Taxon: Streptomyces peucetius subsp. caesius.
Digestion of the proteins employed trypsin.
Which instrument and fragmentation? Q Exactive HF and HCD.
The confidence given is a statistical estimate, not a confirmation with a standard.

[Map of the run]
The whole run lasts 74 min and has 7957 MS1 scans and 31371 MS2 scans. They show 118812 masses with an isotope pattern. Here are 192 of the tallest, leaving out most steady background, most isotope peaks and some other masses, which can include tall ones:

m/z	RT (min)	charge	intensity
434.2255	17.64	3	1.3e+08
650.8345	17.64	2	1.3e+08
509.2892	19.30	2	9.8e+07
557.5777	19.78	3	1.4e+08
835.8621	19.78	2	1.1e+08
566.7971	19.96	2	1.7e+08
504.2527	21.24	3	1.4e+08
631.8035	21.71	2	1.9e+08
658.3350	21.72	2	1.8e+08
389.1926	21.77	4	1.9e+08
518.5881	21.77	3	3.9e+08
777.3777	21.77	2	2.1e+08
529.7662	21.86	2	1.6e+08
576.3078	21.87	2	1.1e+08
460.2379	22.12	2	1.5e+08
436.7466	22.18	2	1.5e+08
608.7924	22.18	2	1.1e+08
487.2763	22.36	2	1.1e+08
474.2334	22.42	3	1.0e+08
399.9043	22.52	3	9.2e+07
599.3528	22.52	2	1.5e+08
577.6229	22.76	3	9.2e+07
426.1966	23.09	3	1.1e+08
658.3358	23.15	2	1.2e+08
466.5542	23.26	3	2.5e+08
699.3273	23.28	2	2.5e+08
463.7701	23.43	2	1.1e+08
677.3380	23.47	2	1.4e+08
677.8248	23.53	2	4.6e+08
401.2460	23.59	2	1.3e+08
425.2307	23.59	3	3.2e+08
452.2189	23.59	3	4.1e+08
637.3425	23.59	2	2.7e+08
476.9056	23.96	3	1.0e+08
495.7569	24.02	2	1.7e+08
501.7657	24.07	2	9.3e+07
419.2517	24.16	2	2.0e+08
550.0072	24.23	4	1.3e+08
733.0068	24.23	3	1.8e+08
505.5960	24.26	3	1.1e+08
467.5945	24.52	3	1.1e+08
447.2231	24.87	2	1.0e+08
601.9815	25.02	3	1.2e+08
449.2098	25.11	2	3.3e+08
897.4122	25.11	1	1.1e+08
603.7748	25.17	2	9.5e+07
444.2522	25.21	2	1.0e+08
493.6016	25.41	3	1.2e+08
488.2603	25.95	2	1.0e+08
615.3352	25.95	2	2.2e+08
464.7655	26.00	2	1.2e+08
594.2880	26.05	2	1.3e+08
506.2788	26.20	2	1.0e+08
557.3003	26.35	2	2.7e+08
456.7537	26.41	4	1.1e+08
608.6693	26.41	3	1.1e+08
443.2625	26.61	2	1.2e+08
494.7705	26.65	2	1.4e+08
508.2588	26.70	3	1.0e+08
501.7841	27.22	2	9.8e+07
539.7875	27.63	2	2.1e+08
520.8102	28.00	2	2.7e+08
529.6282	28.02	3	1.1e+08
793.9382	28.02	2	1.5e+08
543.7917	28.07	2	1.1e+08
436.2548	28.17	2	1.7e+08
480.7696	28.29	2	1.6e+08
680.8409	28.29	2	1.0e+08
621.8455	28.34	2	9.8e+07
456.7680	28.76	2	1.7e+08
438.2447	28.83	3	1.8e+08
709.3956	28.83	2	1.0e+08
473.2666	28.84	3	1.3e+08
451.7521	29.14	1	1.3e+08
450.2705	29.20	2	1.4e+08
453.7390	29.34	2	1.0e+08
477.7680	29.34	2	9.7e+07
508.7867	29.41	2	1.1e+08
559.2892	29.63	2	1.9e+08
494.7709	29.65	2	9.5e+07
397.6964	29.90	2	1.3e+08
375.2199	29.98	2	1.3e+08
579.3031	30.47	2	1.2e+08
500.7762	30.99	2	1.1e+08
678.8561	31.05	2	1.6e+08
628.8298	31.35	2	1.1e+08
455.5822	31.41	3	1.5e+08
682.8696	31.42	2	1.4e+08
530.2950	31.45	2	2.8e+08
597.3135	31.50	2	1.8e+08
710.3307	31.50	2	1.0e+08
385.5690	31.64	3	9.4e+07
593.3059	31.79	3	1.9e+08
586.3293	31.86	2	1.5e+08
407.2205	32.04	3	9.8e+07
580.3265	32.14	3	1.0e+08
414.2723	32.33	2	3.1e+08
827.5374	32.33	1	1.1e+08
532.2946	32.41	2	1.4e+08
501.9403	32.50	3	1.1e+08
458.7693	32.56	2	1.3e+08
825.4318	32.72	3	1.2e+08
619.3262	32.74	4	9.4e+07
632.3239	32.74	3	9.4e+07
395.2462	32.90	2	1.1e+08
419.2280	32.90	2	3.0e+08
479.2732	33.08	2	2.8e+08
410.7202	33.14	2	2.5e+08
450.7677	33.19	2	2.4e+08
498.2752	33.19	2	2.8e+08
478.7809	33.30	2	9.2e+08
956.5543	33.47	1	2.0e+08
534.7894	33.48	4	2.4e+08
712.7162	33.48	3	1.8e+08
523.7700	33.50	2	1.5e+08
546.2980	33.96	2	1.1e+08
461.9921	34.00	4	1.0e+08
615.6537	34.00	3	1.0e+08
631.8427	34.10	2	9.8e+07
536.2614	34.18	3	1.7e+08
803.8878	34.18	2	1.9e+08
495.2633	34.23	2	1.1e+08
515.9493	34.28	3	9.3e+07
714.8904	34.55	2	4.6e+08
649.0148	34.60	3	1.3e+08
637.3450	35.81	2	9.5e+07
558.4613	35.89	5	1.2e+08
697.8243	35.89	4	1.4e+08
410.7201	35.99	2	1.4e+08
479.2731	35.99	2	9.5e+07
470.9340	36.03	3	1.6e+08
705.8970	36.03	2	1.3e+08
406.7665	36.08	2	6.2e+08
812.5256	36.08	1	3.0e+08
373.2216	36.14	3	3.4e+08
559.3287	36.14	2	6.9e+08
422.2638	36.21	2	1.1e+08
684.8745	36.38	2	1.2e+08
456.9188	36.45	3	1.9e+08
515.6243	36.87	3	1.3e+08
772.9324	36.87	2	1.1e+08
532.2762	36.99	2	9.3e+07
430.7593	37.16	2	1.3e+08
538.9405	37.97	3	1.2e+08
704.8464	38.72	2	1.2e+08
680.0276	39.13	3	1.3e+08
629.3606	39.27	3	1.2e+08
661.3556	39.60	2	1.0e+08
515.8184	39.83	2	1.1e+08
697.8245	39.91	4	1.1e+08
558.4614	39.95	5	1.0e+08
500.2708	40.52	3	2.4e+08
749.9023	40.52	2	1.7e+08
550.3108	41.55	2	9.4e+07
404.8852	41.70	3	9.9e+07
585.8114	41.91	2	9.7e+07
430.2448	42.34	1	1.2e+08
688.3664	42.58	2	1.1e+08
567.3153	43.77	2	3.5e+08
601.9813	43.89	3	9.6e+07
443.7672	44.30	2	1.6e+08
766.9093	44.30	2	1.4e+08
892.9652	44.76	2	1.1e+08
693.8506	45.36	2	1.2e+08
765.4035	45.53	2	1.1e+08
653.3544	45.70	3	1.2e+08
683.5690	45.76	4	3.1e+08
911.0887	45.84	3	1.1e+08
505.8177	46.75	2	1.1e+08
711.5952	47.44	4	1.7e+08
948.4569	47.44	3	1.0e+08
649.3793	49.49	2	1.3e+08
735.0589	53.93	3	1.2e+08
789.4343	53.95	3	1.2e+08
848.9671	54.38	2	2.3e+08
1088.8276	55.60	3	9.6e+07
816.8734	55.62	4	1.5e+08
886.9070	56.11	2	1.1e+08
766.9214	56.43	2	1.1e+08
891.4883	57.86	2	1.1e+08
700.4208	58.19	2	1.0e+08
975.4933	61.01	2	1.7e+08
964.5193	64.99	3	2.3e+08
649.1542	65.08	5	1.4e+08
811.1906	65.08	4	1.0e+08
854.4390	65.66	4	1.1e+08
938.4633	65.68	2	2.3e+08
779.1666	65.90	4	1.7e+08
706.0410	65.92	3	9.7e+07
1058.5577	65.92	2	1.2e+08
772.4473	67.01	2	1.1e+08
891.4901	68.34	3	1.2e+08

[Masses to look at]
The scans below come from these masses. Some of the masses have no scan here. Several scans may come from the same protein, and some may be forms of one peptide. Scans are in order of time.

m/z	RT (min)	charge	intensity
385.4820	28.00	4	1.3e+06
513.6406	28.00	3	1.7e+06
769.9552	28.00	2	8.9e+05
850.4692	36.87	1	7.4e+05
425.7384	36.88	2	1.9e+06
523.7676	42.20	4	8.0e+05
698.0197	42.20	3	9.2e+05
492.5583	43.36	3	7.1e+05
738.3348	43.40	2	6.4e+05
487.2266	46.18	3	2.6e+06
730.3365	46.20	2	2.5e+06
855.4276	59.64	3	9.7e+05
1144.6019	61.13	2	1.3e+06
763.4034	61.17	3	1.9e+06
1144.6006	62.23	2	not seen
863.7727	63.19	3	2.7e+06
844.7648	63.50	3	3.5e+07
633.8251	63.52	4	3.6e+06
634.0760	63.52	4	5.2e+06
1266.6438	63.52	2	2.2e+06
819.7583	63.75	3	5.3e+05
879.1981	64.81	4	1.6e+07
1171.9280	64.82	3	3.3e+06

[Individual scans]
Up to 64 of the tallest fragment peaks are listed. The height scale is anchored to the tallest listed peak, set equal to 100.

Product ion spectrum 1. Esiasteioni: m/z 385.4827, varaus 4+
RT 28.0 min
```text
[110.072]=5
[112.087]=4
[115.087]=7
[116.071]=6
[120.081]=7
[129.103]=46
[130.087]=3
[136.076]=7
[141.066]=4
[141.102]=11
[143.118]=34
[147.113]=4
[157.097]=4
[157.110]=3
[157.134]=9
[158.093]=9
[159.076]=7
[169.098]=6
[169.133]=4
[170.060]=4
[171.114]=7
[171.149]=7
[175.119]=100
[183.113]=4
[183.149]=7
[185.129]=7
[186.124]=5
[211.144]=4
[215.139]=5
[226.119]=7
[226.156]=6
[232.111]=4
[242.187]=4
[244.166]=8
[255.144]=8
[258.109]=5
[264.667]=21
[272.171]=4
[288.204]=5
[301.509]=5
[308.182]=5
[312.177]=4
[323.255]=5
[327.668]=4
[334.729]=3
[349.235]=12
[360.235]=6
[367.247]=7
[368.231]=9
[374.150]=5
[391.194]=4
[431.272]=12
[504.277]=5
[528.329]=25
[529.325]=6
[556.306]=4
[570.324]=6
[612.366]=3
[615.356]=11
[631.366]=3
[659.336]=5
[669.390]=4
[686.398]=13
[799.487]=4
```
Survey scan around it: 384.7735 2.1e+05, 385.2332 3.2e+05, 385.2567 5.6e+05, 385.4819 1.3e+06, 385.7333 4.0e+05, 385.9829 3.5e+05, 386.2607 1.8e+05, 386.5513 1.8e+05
Proposed peptide: AVLKADAALASPAGKR
Confidence: near certain, 99%
Next best: none
Ion assignments: y1 (175.119), a2 (143.118), y5 (528.329), y5^2+ (264.667), y7 (686.398), y4 (431.272), y6 (615.356), internal-PA-CO (141.102), y1-NH3 (158.093), internal-AL-CO (157.134), b2 (171.114), internal-AL (185.129), internal-PAG (226.119), internal-AS (159.076), y3 (360.235), internal-PA (169.098), internal-ADA (258.109), y6^2+ (308.182), internal-GK (186.124), b7 (669.390), internal-LK (242.187), R-NH3 immonium (112.087), y8 (799.487), internal-AS-H2O (141.066), y1-H2O (157.110)

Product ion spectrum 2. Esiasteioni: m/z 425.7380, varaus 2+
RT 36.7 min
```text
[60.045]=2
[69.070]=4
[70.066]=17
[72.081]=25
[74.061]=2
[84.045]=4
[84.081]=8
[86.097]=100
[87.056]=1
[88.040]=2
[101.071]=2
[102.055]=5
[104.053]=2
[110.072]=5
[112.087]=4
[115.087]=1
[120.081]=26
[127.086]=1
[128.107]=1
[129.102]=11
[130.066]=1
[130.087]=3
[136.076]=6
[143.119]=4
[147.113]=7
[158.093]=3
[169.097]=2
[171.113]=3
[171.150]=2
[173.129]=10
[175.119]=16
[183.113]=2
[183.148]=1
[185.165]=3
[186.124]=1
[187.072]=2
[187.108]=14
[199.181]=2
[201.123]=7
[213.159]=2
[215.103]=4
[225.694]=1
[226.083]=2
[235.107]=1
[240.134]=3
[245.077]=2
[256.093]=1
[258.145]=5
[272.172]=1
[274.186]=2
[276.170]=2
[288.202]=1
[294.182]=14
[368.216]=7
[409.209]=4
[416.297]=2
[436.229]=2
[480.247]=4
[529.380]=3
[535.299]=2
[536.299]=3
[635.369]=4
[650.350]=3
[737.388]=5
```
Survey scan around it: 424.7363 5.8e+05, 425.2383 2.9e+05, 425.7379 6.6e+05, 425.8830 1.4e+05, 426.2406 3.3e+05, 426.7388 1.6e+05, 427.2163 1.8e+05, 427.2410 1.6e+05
Proposed peptide: ISGIADFK
Confidence: near certain, 99%
Next best: none
Ion assignments: L/I immonium (86.097), F immonium (120.081), y2 (294.182), y1-H2O (129.102), a2 (173.129), K-NH3 immonium (84.081), b2 (201.123), y1 (147.113), y7 (737.388), b3 (258.145), y4 (480.247), y3 (409.209), internal-GI-CO (143.119), b3-H2O (240.134), y6 (650.350), internal-GI (171.113), y1-NH3 (130.087), S immonium (60.045), b2-H2O (183.113), y2-H2O (276.170), D immonium (88.040), internal-AD (187.072)

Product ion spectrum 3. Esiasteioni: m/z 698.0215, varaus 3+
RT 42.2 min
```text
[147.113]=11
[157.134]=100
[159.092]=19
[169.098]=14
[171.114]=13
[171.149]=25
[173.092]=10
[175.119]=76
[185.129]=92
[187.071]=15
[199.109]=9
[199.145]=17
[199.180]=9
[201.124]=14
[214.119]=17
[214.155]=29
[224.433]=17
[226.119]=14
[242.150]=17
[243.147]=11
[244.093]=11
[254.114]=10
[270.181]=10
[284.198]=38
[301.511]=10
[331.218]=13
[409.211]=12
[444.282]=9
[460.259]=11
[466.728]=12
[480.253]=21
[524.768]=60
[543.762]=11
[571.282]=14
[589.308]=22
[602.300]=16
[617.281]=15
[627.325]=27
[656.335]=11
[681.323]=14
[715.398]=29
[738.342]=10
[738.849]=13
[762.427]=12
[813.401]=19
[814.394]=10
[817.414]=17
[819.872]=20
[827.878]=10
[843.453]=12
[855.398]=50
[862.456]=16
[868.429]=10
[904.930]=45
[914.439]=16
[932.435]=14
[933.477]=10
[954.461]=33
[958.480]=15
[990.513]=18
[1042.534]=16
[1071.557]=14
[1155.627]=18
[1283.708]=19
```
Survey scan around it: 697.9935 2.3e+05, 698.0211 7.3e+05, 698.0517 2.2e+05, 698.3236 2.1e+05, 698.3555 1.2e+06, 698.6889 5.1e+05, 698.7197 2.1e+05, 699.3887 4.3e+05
Proposed peptide: AIVVAYNKWDDLDEERR
Confidence: near certain, 99%
Next best: none
Ion assignments: a2 (157.134), b2 (185.129), y1 (175.119), y13^2+ (855.398), y14^2+ (904.930), b3 (284.198), y15^2+ (954.461), internal-VV-CO (171.149), y4 (589.308), y12^2+ (819.872), W immonium (159.092), y6 (817.414), internal-VV (199.145), y7-H2O (914.439), y9^2+ (617.281), y10^2+ (681.323), y7 (932.435), y2 (331.218), y11^2+ isotope (738.849), internal-VA (171.114), y7^2+ (466.728), y6^2+ (409.211), y3 (460.259), internal-NK (243.147), y11^2+ (738.342), internal-VVA (270.181)

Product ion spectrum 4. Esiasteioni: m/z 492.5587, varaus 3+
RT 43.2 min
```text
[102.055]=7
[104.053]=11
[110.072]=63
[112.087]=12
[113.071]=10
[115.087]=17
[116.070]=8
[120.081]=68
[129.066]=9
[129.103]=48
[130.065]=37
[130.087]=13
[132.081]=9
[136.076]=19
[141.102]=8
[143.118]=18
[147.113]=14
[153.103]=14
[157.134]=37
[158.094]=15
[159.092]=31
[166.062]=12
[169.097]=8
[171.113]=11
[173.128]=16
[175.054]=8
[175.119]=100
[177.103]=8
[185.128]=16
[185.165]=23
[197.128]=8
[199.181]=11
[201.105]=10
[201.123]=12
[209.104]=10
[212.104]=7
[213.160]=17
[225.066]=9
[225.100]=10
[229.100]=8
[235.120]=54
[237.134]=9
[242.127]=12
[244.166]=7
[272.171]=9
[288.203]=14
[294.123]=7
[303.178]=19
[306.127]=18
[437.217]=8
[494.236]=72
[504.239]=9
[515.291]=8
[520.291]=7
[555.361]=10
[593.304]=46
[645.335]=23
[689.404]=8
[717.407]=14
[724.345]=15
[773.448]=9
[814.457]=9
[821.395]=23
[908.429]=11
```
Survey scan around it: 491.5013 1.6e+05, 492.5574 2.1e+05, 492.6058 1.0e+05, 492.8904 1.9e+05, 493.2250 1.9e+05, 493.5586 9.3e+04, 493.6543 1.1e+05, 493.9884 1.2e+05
Proposed peptide: M[+15.9949]WPHSPMVGFDR
Confidence: near certain, 98%
Next best: none
Ion assignments: y1 (175.119), y4 (494.236), F immonium (120.081), H immonium (110.072), internal-PH (235.120), y5 (593.304), W immonium (159.092), y7 (821.395), a2 (306.127), y6 (724.345), y1-NH3 (158.094), R-NH3 immonium (112.087), M immonium (104.053), y8 (908.429), internal-HS (225.100), internal-PM-CO (201.105), b4-CH4SO (504.239), y3 (437.217), internal-PM (229.100)

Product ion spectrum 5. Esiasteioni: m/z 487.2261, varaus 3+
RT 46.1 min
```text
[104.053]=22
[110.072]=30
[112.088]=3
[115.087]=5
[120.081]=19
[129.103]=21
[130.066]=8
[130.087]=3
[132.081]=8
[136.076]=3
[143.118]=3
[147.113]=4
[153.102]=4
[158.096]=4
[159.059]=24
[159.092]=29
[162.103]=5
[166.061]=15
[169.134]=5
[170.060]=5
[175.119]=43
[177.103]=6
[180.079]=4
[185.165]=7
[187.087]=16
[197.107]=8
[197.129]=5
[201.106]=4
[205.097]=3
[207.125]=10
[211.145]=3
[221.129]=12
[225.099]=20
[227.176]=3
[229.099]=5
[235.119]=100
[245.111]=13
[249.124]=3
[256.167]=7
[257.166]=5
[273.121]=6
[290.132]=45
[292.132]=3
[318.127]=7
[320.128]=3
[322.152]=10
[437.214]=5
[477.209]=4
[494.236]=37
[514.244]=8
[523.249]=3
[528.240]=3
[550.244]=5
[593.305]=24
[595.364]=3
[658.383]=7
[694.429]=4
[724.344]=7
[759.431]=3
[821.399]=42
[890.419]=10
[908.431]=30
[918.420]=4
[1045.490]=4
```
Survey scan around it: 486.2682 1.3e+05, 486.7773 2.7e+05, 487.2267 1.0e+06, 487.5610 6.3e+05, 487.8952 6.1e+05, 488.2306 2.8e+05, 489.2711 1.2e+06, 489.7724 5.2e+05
Compared with scan 4, the neutral mass is about 16.00 Da lighter. Shared peaks include scan 4's y1, y3, y4, y5, y6, y7 and y8.
Proposed peptide: MWPHSPMVGFDR
Confidence: near certain, 98%
Next best: none
Ion assignments: internal-PH (235.119), a2 (290.132), y1 (175.119), y7 (821.399), y4 (494.236), y8 (908.431), H immonium (110.072), W immonium (159.092), y5 (593.305), M immonium (104.053), internal-HS (225.099), F immonium (120.081), internal-PHS (322.152), internal-PH-CO (207.125), y8-H2O (890.419), y9-H2O^2+ (514.244), b2 (318.127), y6 (724.344), y2-NH3 (273.121), internal-GF-CO (177.103), y3 (437.214), internal-PHSPM (550.244), internal-PM (229.099), y9 (1045.490), internal-PM-CO (201.106), y4-NH3 (477.209), R-NH3 immonium (112.088), internal-GF (205.097), y9^2+ (523.249)

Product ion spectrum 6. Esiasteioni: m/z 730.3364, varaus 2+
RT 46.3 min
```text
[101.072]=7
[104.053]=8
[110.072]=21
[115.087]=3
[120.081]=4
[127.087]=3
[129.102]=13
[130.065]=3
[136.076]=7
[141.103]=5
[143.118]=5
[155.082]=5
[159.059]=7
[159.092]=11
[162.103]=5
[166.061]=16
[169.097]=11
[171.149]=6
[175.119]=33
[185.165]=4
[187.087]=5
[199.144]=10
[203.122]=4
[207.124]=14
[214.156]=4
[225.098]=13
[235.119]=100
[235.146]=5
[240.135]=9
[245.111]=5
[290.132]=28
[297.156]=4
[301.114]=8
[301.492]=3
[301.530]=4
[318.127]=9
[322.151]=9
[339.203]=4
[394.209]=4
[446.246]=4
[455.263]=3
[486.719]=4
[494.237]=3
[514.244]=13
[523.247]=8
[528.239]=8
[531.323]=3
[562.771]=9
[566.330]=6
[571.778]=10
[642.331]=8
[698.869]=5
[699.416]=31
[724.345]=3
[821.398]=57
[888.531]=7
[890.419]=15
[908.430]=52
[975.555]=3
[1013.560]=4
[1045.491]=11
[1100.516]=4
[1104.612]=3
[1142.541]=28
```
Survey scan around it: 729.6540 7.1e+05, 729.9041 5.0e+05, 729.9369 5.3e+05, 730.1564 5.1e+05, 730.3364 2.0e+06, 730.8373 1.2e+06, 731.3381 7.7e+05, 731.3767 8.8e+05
The same neutral mass as scan 5, at another charge and at about the same time. Shared peaks include scan 5's b2, y1, y4, y6, y7, y8, y9 and y9^2+.
Proposed peptide: MWPHSPMVGFDR
Confidence: near certain, 99%
Next best: none
Ion assignments: internal-PH (235.119), y7 (821.398), y8 (908.430), y1 (175.119), a2 (290.132), y10 (1142.541), H immonium (110.072), y8-H2O (890.419), internal-PH-CO (207.124), y9-H2O^2+ (514.244), internal-HS (225.098), y9 (1045.491), W immonium (159.092), y10^2+ (571.778), y10-H2O^2+ (562.771), b2 (318.127), internal-PHS (322.151), y9^2+ (523.247), M immonium (104.053), F immonium (120.081), y6 (724.345), y4 (494.237)

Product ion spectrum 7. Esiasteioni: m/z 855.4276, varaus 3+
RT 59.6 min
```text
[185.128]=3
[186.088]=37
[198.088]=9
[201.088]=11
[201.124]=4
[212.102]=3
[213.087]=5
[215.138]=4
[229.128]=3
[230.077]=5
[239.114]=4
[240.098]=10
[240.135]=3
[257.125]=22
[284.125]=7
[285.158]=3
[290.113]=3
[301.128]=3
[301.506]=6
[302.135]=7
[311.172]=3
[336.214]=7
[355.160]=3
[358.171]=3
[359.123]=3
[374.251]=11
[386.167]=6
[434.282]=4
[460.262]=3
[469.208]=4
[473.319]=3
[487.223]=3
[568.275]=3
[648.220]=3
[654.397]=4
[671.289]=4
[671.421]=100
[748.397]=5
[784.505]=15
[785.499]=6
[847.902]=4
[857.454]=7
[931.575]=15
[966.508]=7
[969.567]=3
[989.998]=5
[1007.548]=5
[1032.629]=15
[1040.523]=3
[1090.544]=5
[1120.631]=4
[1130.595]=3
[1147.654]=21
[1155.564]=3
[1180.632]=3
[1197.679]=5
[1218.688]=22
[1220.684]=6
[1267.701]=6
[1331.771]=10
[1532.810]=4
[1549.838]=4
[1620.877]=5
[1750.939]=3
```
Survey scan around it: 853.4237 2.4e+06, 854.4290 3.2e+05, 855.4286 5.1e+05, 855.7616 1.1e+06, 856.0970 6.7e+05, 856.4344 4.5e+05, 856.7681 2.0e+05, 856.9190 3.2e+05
Proposed peptide: NAAETVNDEAW[+31.9898]LADTFIPTVAKR
Confidence: very likely, 90%
Next best: none
Ion assignments: y6 (671.421), b2 (186.088), b3 (257.125), y11 (1218.688), y10 (1147.654), y7 (784.505), y8 (931.575), y9 (1032.629), internal-AE (201.088), y3 (374.251), b3-NH3 (240.098), y12 (1331.771), internal-AET-H2O (284.125), y6^2+ (336.214), internal-AET (302.135), b4 (386.167), y14 (1620.877), internal-ND (230.077), y17^2+ (989.998), b3-H2O (239.114), y13-NH3 (1532.810), internal-TV (201.124), y6-NH3 (654.397), b5-H2O (469.208), y13 (1549.838), b6-H2O (568.275), internal-AW[+31.9898] (290.113), y4 (473.319), internal-LA (185.128), a3 (229.128), internal-NDE (359.123), a4 (358.171)

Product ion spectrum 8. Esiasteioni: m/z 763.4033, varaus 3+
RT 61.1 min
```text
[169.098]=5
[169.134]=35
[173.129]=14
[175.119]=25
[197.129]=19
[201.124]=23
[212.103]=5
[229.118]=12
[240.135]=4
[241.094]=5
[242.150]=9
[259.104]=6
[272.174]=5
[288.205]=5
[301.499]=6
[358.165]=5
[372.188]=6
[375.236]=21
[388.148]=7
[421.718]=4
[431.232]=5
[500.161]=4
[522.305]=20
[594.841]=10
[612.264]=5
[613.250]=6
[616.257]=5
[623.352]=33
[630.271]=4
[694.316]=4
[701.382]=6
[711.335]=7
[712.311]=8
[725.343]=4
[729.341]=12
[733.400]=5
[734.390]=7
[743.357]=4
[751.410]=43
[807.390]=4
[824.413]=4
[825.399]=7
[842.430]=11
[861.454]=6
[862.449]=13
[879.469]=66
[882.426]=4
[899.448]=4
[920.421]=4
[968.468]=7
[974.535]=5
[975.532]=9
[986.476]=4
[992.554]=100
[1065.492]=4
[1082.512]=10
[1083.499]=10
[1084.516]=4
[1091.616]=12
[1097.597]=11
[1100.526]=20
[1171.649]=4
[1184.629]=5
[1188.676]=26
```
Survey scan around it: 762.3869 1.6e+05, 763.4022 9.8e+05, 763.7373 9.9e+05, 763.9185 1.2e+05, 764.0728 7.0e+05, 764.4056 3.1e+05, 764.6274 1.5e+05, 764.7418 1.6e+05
Proposed peptide: VTGNDELLGSNPVLQQTFSIR
Confidence: near certain, 99%
Next best: none
Ion assignments: y8 (992.554), y7 (879.469), y6 (751.410), internal-PV-CO (169.134), y5 (623.352), y10 (1188.676), y1 (175.119), b2 (201.124), y3 (375.236), y4 (522.305), b11 (1100.526), internal-PV (197.129), a2 (173.129), y7-NH3 (862.449), b7 (729.341), y9 (1091.616), b8 (842.430), b11-H2O (1082.512), y10^2+ (594.841), b11-NH3 (1083.499), internal-LQ (242.150), y8-NH3 (975.532), b7-NH3 (712.311), y6-NH3 (734.390), b10-H2O (968.468), b7-H2O (711.335), internal-TGND (388.148), b8-NH3 (825.399), b4 (372.188), y7-H2O (861.454), internal-GSN (259.104), internal-GSN-H2O (241.094), y7-H2O^2+ (431.232), y2 (288.205), y6-H2O (733.400), y8-H2O (974.535), internal-NP (212.103), b6 (616.257), b9-NH3 (882.426), y10-NH3 (1171.649), b10 (986.476), b9 (899.448), b8-H2O (824.413), b3-H2O (240.135)

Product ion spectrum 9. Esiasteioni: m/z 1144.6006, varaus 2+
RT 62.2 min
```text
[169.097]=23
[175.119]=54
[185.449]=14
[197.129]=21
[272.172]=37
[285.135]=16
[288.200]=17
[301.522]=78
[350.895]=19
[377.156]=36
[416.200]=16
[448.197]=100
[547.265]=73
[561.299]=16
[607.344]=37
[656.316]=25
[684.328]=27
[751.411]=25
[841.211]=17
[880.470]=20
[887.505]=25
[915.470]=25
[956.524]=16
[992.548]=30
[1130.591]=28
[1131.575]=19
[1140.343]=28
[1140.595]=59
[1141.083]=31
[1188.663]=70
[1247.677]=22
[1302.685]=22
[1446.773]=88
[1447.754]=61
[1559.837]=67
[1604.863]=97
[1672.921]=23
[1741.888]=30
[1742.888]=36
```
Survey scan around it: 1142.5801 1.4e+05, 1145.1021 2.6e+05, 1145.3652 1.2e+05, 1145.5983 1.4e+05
Same neutral mass as scan 8, in a different charge state. Shared peaks include scan 8's y1, y2, y6, y8 and y10.
Proposed peptide: VTGNDELLGSNPVLQQTFSIR
Confidence: very likely, 90%
Next best: none
Ion assignments: y13 (1446.773), y10 (1188.663), y14 (1559.837), y1 (175.119), y8 (992.548), y6 (751.411), y15 (1672.921), y11 (1302.685), y2 (288.200)

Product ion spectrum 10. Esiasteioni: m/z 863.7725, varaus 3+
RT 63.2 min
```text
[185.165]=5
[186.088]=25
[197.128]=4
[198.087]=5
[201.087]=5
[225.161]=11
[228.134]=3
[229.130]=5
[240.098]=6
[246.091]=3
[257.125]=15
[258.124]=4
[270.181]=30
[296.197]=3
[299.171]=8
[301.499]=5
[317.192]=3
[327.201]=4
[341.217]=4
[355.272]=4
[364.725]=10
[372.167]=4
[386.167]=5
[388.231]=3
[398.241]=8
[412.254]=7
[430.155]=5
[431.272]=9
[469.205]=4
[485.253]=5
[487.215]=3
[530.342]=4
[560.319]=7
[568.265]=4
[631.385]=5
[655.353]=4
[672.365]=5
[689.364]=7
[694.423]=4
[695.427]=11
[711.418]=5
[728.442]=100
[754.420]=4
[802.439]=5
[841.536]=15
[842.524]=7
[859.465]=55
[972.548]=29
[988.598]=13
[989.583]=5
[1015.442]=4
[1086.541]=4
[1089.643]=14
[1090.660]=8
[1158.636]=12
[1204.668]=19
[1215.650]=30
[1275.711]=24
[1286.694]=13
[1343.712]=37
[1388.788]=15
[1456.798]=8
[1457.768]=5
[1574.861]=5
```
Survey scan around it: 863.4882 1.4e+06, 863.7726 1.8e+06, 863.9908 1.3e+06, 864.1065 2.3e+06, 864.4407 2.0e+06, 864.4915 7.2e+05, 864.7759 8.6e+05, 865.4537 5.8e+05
Relative to scan 7, the neutral mass is about 25.03 Da heavier. Recurring here: that scan's b2, b3 and b4. Shifted by that mass: scan 7's y13 to 1574.861.
Proposed peptide: NAAETVNDEAWLADTFIPTVAK[+57.0215]R
Confidence: likely, 70%
Next best: none
Ion assignments: y6 (728.442), b2 (186.088), y11 (1275.711), y10 (1204.668), y12 (1388.788), b3 (257.125), y9 (1089.643), y8 (988.598), y6^2+ (364.725), y3 (431.272), b3-NH3 (240.098), y5 (631.385), y13 (1574.861), internal-NDEA (430.155), y6-NH3 (711.418), b4 (386.167), a3 (229.130), internal-AE (201.087), y4 (530.342), internal-AW (258.124), b10 (1015.442), b5-H2O (469.205), b5 (487.215)

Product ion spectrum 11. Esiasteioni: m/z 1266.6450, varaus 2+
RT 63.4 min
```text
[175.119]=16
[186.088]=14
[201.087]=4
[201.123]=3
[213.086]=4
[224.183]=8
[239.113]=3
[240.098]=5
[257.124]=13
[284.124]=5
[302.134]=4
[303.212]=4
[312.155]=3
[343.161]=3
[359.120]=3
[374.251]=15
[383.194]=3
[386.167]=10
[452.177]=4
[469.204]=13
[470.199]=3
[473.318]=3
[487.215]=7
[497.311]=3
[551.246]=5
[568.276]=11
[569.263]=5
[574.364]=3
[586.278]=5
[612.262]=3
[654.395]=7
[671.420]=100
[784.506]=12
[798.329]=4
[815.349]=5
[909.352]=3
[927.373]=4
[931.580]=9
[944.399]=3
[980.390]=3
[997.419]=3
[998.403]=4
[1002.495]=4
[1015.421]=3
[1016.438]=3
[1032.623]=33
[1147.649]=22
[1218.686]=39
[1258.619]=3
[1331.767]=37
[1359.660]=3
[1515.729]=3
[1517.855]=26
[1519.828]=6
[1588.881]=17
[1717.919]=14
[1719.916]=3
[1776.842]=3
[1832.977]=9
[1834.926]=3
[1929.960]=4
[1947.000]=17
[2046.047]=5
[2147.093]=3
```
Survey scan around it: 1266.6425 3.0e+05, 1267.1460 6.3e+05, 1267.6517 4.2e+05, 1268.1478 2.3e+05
Relative to scan 7, the neutral mass is about 31.99 Da lighter. The peaks in common include that scan's y4, y6, y7, y8, y9, y10, y11 and y12. Shifted by that mass: that scan's y13 to 1517.855, y14 to 1588.881.
Proposed peptide: NAAETVNDEAWLADTFIPTVAKR
Confidence: near certain, 99%
Next best: none
Ion assignments: y6 (671.420), y11 (1218.686), y12 (1331.767), y9 (1032.623), y13 (1517.855), y10 (1147.649), y17 (1947.000), y14 (1588.881), y1 (175.119), y3 (374.251), b2 (186.088), y15 (1717.919), b3 (257.124), b5-H2O (469.204), y7 (784.506), b6-H2O (568.276), b4 (386.167), y8 (931.580), y16 (1832.977), b5 (487.215), y6-NH3 (654.395), y18 (2046.047), internal-AET-H2O (284.124), b6 (586.278), b3-NH3 (240.098), b6-NH3 (569.263), b8 (815.349), b10-NH3 (998.403), internal-AET (302.134), y2 (303.212), internal-AE (201.087), b9-NH3 (927.373), b8-NH3 (798.329), y17-NH3 (1929.960), y19 (2147.093), y4 (473.318), b10 (1015.421), internal-NDE (359.120), b3-H2O (239.113), internal-TV (201.123), b10-H2O (997.419), b9 (944.399), internal-PTVAK (497.311), y5 (574.364)

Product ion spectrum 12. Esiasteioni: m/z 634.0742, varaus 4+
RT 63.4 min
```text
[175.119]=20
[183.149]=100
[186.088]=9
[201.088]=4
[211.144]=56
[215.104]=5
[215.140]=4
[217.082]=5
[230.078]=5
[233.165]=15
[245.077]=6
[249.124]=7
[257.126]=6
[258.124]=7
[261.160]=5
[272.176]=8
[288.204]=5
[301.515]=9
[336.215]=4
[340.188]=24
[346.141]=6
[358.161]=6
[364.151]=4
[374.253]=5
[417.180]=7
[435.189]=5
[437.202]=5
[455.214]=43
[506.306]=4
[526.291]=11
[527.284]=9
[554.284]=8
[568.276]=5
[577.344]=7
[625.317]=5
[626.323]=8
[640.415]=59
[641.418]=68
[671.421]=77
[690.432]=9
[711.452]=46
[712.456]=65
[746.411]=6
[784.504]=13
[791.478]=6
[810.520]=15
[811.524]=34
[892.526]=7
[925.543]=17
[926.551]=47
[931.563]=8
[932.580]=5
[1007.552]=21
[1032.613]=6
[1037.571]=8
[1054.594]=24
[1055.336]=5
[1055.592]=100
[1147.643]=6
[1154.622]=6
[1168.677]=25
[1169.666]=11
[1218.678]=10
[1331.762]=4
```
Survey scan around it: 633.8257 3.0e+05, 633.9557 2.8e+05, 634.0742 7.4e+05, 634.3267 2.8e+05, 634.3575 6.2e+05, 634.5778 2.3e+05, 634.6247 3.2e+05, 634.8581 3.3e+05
Proposed peptide: NAAETVNDEAWLADTFIPTVAKR picked at isotope +1
Confidence: likely, 80%
Next best: NAAETVN[+0.9840]DEAWLADTFIPTVAKR [long shot, 20%]
Ion assignments under the best match: y6 (671.421), y1 (175.119), y7 (784.504), y11 (1218.678), b2 (186.088), y8 (931.563), y10 (1147.643), y9 (1032.613), b3 (257.126), y3 (374.253), b6-H2O (568.276), y12 (1331.762), y6^2+ (336.215)

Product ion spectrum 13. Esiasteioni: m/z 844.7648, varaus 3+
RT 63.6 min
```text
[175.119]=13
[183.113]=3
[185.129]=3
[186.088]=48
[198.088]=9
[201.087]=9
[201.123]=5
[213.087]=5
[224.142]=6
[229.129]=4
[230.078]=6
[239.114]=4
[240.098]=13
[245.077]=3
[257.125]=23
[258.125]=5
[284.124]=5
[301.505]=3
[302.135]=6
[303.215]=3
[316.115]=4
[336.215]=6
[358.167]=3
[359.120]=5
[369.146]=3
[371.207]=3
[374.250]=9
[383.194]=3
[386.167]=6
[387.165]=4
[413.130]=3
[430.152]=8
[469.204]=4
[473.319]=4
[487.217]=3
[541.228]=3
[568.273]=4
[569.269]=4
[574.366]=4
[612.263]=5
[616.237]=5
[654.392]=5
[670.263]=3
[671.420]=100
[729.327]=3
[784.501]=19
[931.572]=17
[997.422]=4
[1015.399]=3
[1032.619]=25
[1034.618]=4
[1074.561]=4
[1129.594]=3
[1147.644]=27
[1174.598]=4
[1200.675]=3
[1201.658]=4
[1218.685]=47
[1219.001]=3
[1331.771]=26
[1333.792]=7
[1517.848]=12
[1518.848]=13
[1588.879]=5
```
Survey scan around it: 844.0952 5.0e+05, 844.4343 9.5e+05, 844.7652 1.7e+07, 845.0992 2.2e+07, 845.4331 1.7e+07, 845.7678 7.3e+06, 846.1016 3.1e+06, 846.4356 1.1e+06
Same neutral mass as scan 11, at another charge and at about the same time. Recurring here: scan 11's y7, y8, y9, y10, y11, y12, y13 and y14.
Proposed peptide: NAAETVNDEAWLADTFIPTVAKR
Confidence: near certain, 99%
Next best: none
Ion assignments: y6 (671.420), b2 (186.088), y11 (1218.685), y10 (1147.644), y12 (1331.771), y9 (1032.619), b3 (257.125), y7 (784.501), y8 (931.572), y1 (175.119), y13 isotope (1518.848), b3-NH3 (240.098), y13 (1517.848), internal-AE (201.087), y3 (374.250), internal-AET (302.135), y6^2+ (336.215), internal-ND (230.078), b4 (386.167), internal-AW (258.125), y14 (1588.879), internal-AET-H2O (284.124), internal-NDE (359.120), y6-NH3 (654.392), internal-TV (201.123), a3 (229.129), y11-NH3 (1201.658), b6-H2O (568.273), b5-H2O (469.204), internal-EAW (387.165), internal-DEA (316.115), b3-H2O (239.114), y4 (473.319), b10-H2O (997.422), y5 (574.366), y11-H2O (1200.675), internal-AWL (371.207), internal-TV-H2O (183.113), internal-DE (245.077), b5 (487.217), internal-LA (185.129), y2 (303.215)

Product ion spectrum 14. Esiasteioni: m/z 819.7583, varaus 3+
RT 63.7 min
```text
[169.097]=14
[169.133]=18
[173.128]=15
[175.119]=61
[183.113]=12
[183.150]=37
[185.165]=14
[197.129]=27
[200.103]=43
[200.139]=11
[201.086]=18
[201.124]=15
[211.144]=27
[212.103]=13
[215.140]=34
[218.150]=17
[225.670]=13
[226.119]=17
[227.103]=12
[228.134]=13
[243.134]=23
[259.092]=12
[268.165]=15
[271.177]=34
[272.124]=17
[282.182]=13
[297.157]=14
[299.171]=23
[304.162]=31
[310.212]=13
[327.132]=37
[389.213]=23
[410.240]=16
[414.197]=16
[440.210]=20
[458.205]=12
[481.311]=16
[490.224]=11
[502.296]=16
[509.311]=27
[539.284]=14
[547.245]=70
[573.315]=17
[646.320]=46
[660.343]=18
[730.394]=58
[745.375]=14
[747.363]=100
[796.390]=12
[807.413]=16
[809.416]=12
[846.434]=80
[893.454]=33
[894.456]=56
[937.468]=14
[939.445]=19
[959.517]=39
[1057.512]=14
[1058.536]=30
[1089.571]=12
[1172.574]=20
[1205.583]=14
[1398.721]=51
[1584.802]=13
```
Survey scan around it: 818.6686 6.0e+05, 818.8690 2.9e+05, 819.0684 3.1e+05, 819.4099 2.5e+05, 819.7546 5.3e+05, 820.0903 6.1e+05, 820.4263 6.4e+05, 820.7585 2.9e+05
Proposed peptide: AAGVDMSLKWPNDLLVTVGGEER
Confidence: near certain, 99%
Next best: none
Ion assignments: y7 (747.363), y8 (846.434), y5 (547.245), y1 (175.119), y13 (1398.721), y6 (646.320), b3 (200.103), y9 (959.517), internal-PND (327.132), a4 (271.177), y2 (304.162), b4 (299.171), internal-GVD (272.124), b5 (414.197), y14 (1584.802), internal-AGV (228.134), y4 (490.224)
Likely also present: AAPLGEAGAAQVGSAFYSFSPAMVR, 3+, precursor 819.08. Ions: b5 (410.240), b6 (539.284), y5 (573.315), y7 (807.413), b10 (809.416), y8 (894.456), b11 (937.468), y9 (1057.512)

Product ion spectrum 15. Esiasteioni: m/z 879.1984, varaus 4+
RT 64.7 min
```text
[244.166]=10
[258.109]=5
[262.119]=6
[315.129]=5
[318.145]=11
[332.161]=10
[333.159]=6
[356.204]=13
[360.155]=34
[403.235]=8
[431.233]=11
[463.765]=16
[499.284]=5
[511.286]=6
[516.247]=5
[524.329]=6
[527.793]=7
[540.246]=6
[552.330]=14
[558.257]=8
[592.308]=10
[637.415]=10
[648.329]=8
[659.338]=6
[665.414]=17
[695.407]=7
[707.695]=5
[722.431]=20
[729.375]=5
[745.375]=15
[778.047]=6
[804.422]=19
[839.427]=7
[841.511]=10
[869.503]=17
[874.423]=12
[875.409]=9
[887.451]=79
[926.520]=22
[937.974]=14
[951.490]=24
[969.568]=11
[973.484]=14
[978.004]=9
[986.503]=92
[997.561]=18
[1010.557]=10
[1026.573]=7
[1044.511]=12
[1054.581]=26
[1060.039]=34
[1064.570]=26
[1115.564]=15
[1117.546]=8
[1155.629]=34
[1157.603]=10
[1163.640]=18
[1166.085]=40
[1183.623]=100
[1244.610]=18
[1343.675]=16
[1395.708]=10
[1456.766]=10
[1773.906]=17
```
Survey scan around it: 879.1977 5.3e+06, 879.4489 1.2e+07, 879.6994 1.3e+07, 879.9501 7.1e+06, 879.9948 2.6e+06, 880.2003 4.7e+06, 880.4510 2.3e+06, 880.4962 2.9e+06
Proposed peptide: AAGRPVIGFGAGEPDFPTPGYIVEAAVEAC[+57.0215]RNPK
Confidence: near certain, 99%
Next best: none
Ion assignments: b13 (1183.623), y18^2+ (986.503), y16^2+ (887.451), y21^2+ (1166.085), a13 (1155.629), y19^2+ (1060.039), internal-PDF (360.155), b12 (1054.581), b10 (926.520), b8 (722.431), b11 (997.561), y11 (1244.610), b9 (869.503), y16 (1773.906), b7 (665.414), b10^2+ (463.765), y12 (1343.675), y10 (1115.564), y6 (745.375), y17^2+ (937.974), y8 (973.484), b6 (552.330), b4 (356.204), y7 (874.423), a11 (969.568), internal-PGY (318.145), internal-PGYI (431.233), a7 (637.415), y13 (1456.766), b15 (1395.708), y2 (244.166), a9 (841.511), b13^2+ (592.308), y20^2+ (1117.546), internal-PDFPT (558.257), b12^2+ (527.793), internal-PGYIVE (659.338), a6 (524.329), internal-GFGA (333.159), internal-GFG (262.119), b11^2+ (499.284), internal-PTPGY (516.247), internal-AGE (258.109), internal-GAGE (315.129)

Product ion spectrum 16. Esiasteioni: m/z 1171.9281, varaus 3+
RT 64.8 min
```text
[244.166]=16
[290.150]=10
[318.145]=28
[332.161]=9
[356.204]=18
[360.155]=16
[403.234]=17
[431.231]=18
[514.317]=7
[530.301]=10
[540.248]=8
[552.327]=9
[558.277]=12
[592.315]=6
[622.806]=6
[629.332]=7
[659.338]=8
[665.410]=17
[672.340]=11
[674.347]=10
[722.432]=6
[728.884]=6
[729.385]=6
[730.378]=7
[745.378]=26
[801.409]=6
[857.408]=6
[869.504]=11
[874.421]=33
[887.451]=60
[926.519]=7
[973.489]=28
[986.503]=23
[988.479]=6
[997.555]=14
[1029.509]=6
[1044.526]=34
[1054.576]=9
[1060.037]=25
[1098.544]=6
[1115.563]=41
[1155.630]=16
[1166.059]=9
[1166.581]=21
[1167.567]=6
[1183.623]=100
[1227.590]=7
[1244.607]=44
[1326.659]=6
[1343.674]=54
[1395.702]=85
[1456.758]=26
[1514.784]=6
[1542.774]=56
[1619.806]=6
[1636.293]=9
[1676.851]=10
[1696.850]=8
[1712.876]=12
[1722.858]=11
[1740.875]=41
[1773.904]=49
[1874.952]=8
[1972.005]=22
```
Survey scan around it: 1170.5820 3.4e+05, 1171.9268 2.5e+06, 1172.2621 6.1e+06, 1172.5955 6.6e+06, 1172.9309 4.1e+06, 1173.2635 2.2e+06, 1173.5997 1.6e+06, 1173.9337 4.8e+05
The same neutral mass as scan 15, in a different charge state and at about the same time. Recurring here: scan 15's y10, y11, y12, y13, y16, y16^2+, y18^2+ and y19^2+.
Proposed peptide: AAGRPVIGFGAGEPDFPTPGYIVEAAVEAC[+57.0215]RNPK
Confidence: near certain, 99%
Next best: none
Ion assignments: b13 (1183.623), b15 (1395.702), y16^2+ (887.451), b16 (1542.774), y12 (1343.674), y16 (1773.904), y11 (1244.607), b18 (1740.875), y10 (1115.563), y9 (1044.526), y7 (874.421), internal-PGY (318.145), y8 (973.489), y6 (745.378), y13 (1456.758), y19^2+ (1060.037), y18^2+ (986.503), y18 (1972.005), internal-PGYI (431.231), b4 (356.204), b7 (665.410), internal-PDF (360.155), y2 (244.166), a13 (1155.630), b11 (997.555), a18 (1712.876), b9 (869.504), b18-H2O (1722.858), y12^2+ (672.340), y15 (1676.851), y5 (674.347), internal-PGYIV (530.301), b6 (552.327), b12 (1054.576), internal-PGYIVE (659.338), y17 (1874.952), y11-NH3 (1227.590), b10 (926.519), internal-PTPGYI (629.332), y12-NH3 (1326.659), b21^2+ (1029.509), y13^2+ isotope (729.385), b8 (722.432), y13^2+ (728.884), b13^2+ (592.315), y14-H2O^2+ (801.409), y10-NH3 (1098.544), a16 (1514.784), y11^2+ (622.806)

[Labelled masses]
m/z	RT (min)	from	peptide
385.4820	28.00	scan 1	AVLKADAALASPAGKR
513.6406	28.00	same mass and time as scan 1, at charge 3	AVLKADAALASPAGKR
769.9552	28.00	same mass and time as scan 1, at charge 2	AVLKADAALASPAGKR
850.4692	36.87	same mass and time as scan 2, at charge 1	ISGIADFK
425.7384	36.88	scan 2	ISGIADFK
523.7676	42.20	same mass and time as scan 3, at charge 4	AIVVAYNKWDDLDEERR
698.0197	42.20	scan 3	AIVVAYNKWDDLDEERR
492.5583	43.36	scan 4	M[+15.9949]WPHSPMVGFDR
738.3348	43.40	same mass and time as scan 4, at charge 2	M[+15.9949]WPHSPMVGFDR
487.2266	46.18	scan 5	MWPHSPMVGFDR
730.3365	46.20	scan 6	MWPHSPMVGFDR
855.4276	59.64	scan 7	NAAETVNDEAW[+31.9898]LADTFIPTVAKR
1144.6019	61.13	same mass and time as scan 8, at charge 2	VTGNDELLGSNPVLQQTFSIR
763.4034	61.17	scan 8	VTGNDELLGSNPVLQQTFSIR
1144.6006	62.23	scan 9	VTGNDELLGSNPVLQQTFSIR
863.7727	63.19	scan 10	NAAETVNDEAWLADTFIPTVAK[+57.0215]R (uncertain)
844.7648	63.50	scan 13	NAAETVNDEAWLADTFIPTVAKR
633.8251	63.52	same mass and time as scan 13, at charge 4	NAAETVNDEAWLADTFIPTVAKR
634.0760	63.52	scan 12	NAAETVNDEAWLADTFIPTVAKR picked at isotope +1 (uncertain)
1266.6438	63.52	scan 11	NAAETVNDEAWLADTFIPTVAKR
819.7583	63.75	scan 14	AAGVDMSLKWPNDLLVTVGGEER
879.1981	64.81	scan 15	AAGRPVIGFGAGEPDFPTPGYIVEAAVEAC[+57.0215]RNPK
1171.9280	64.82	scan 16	AAGRPVIGFGAGEPDFPTPGYIVEAAVEAC[+57.0215]RNPK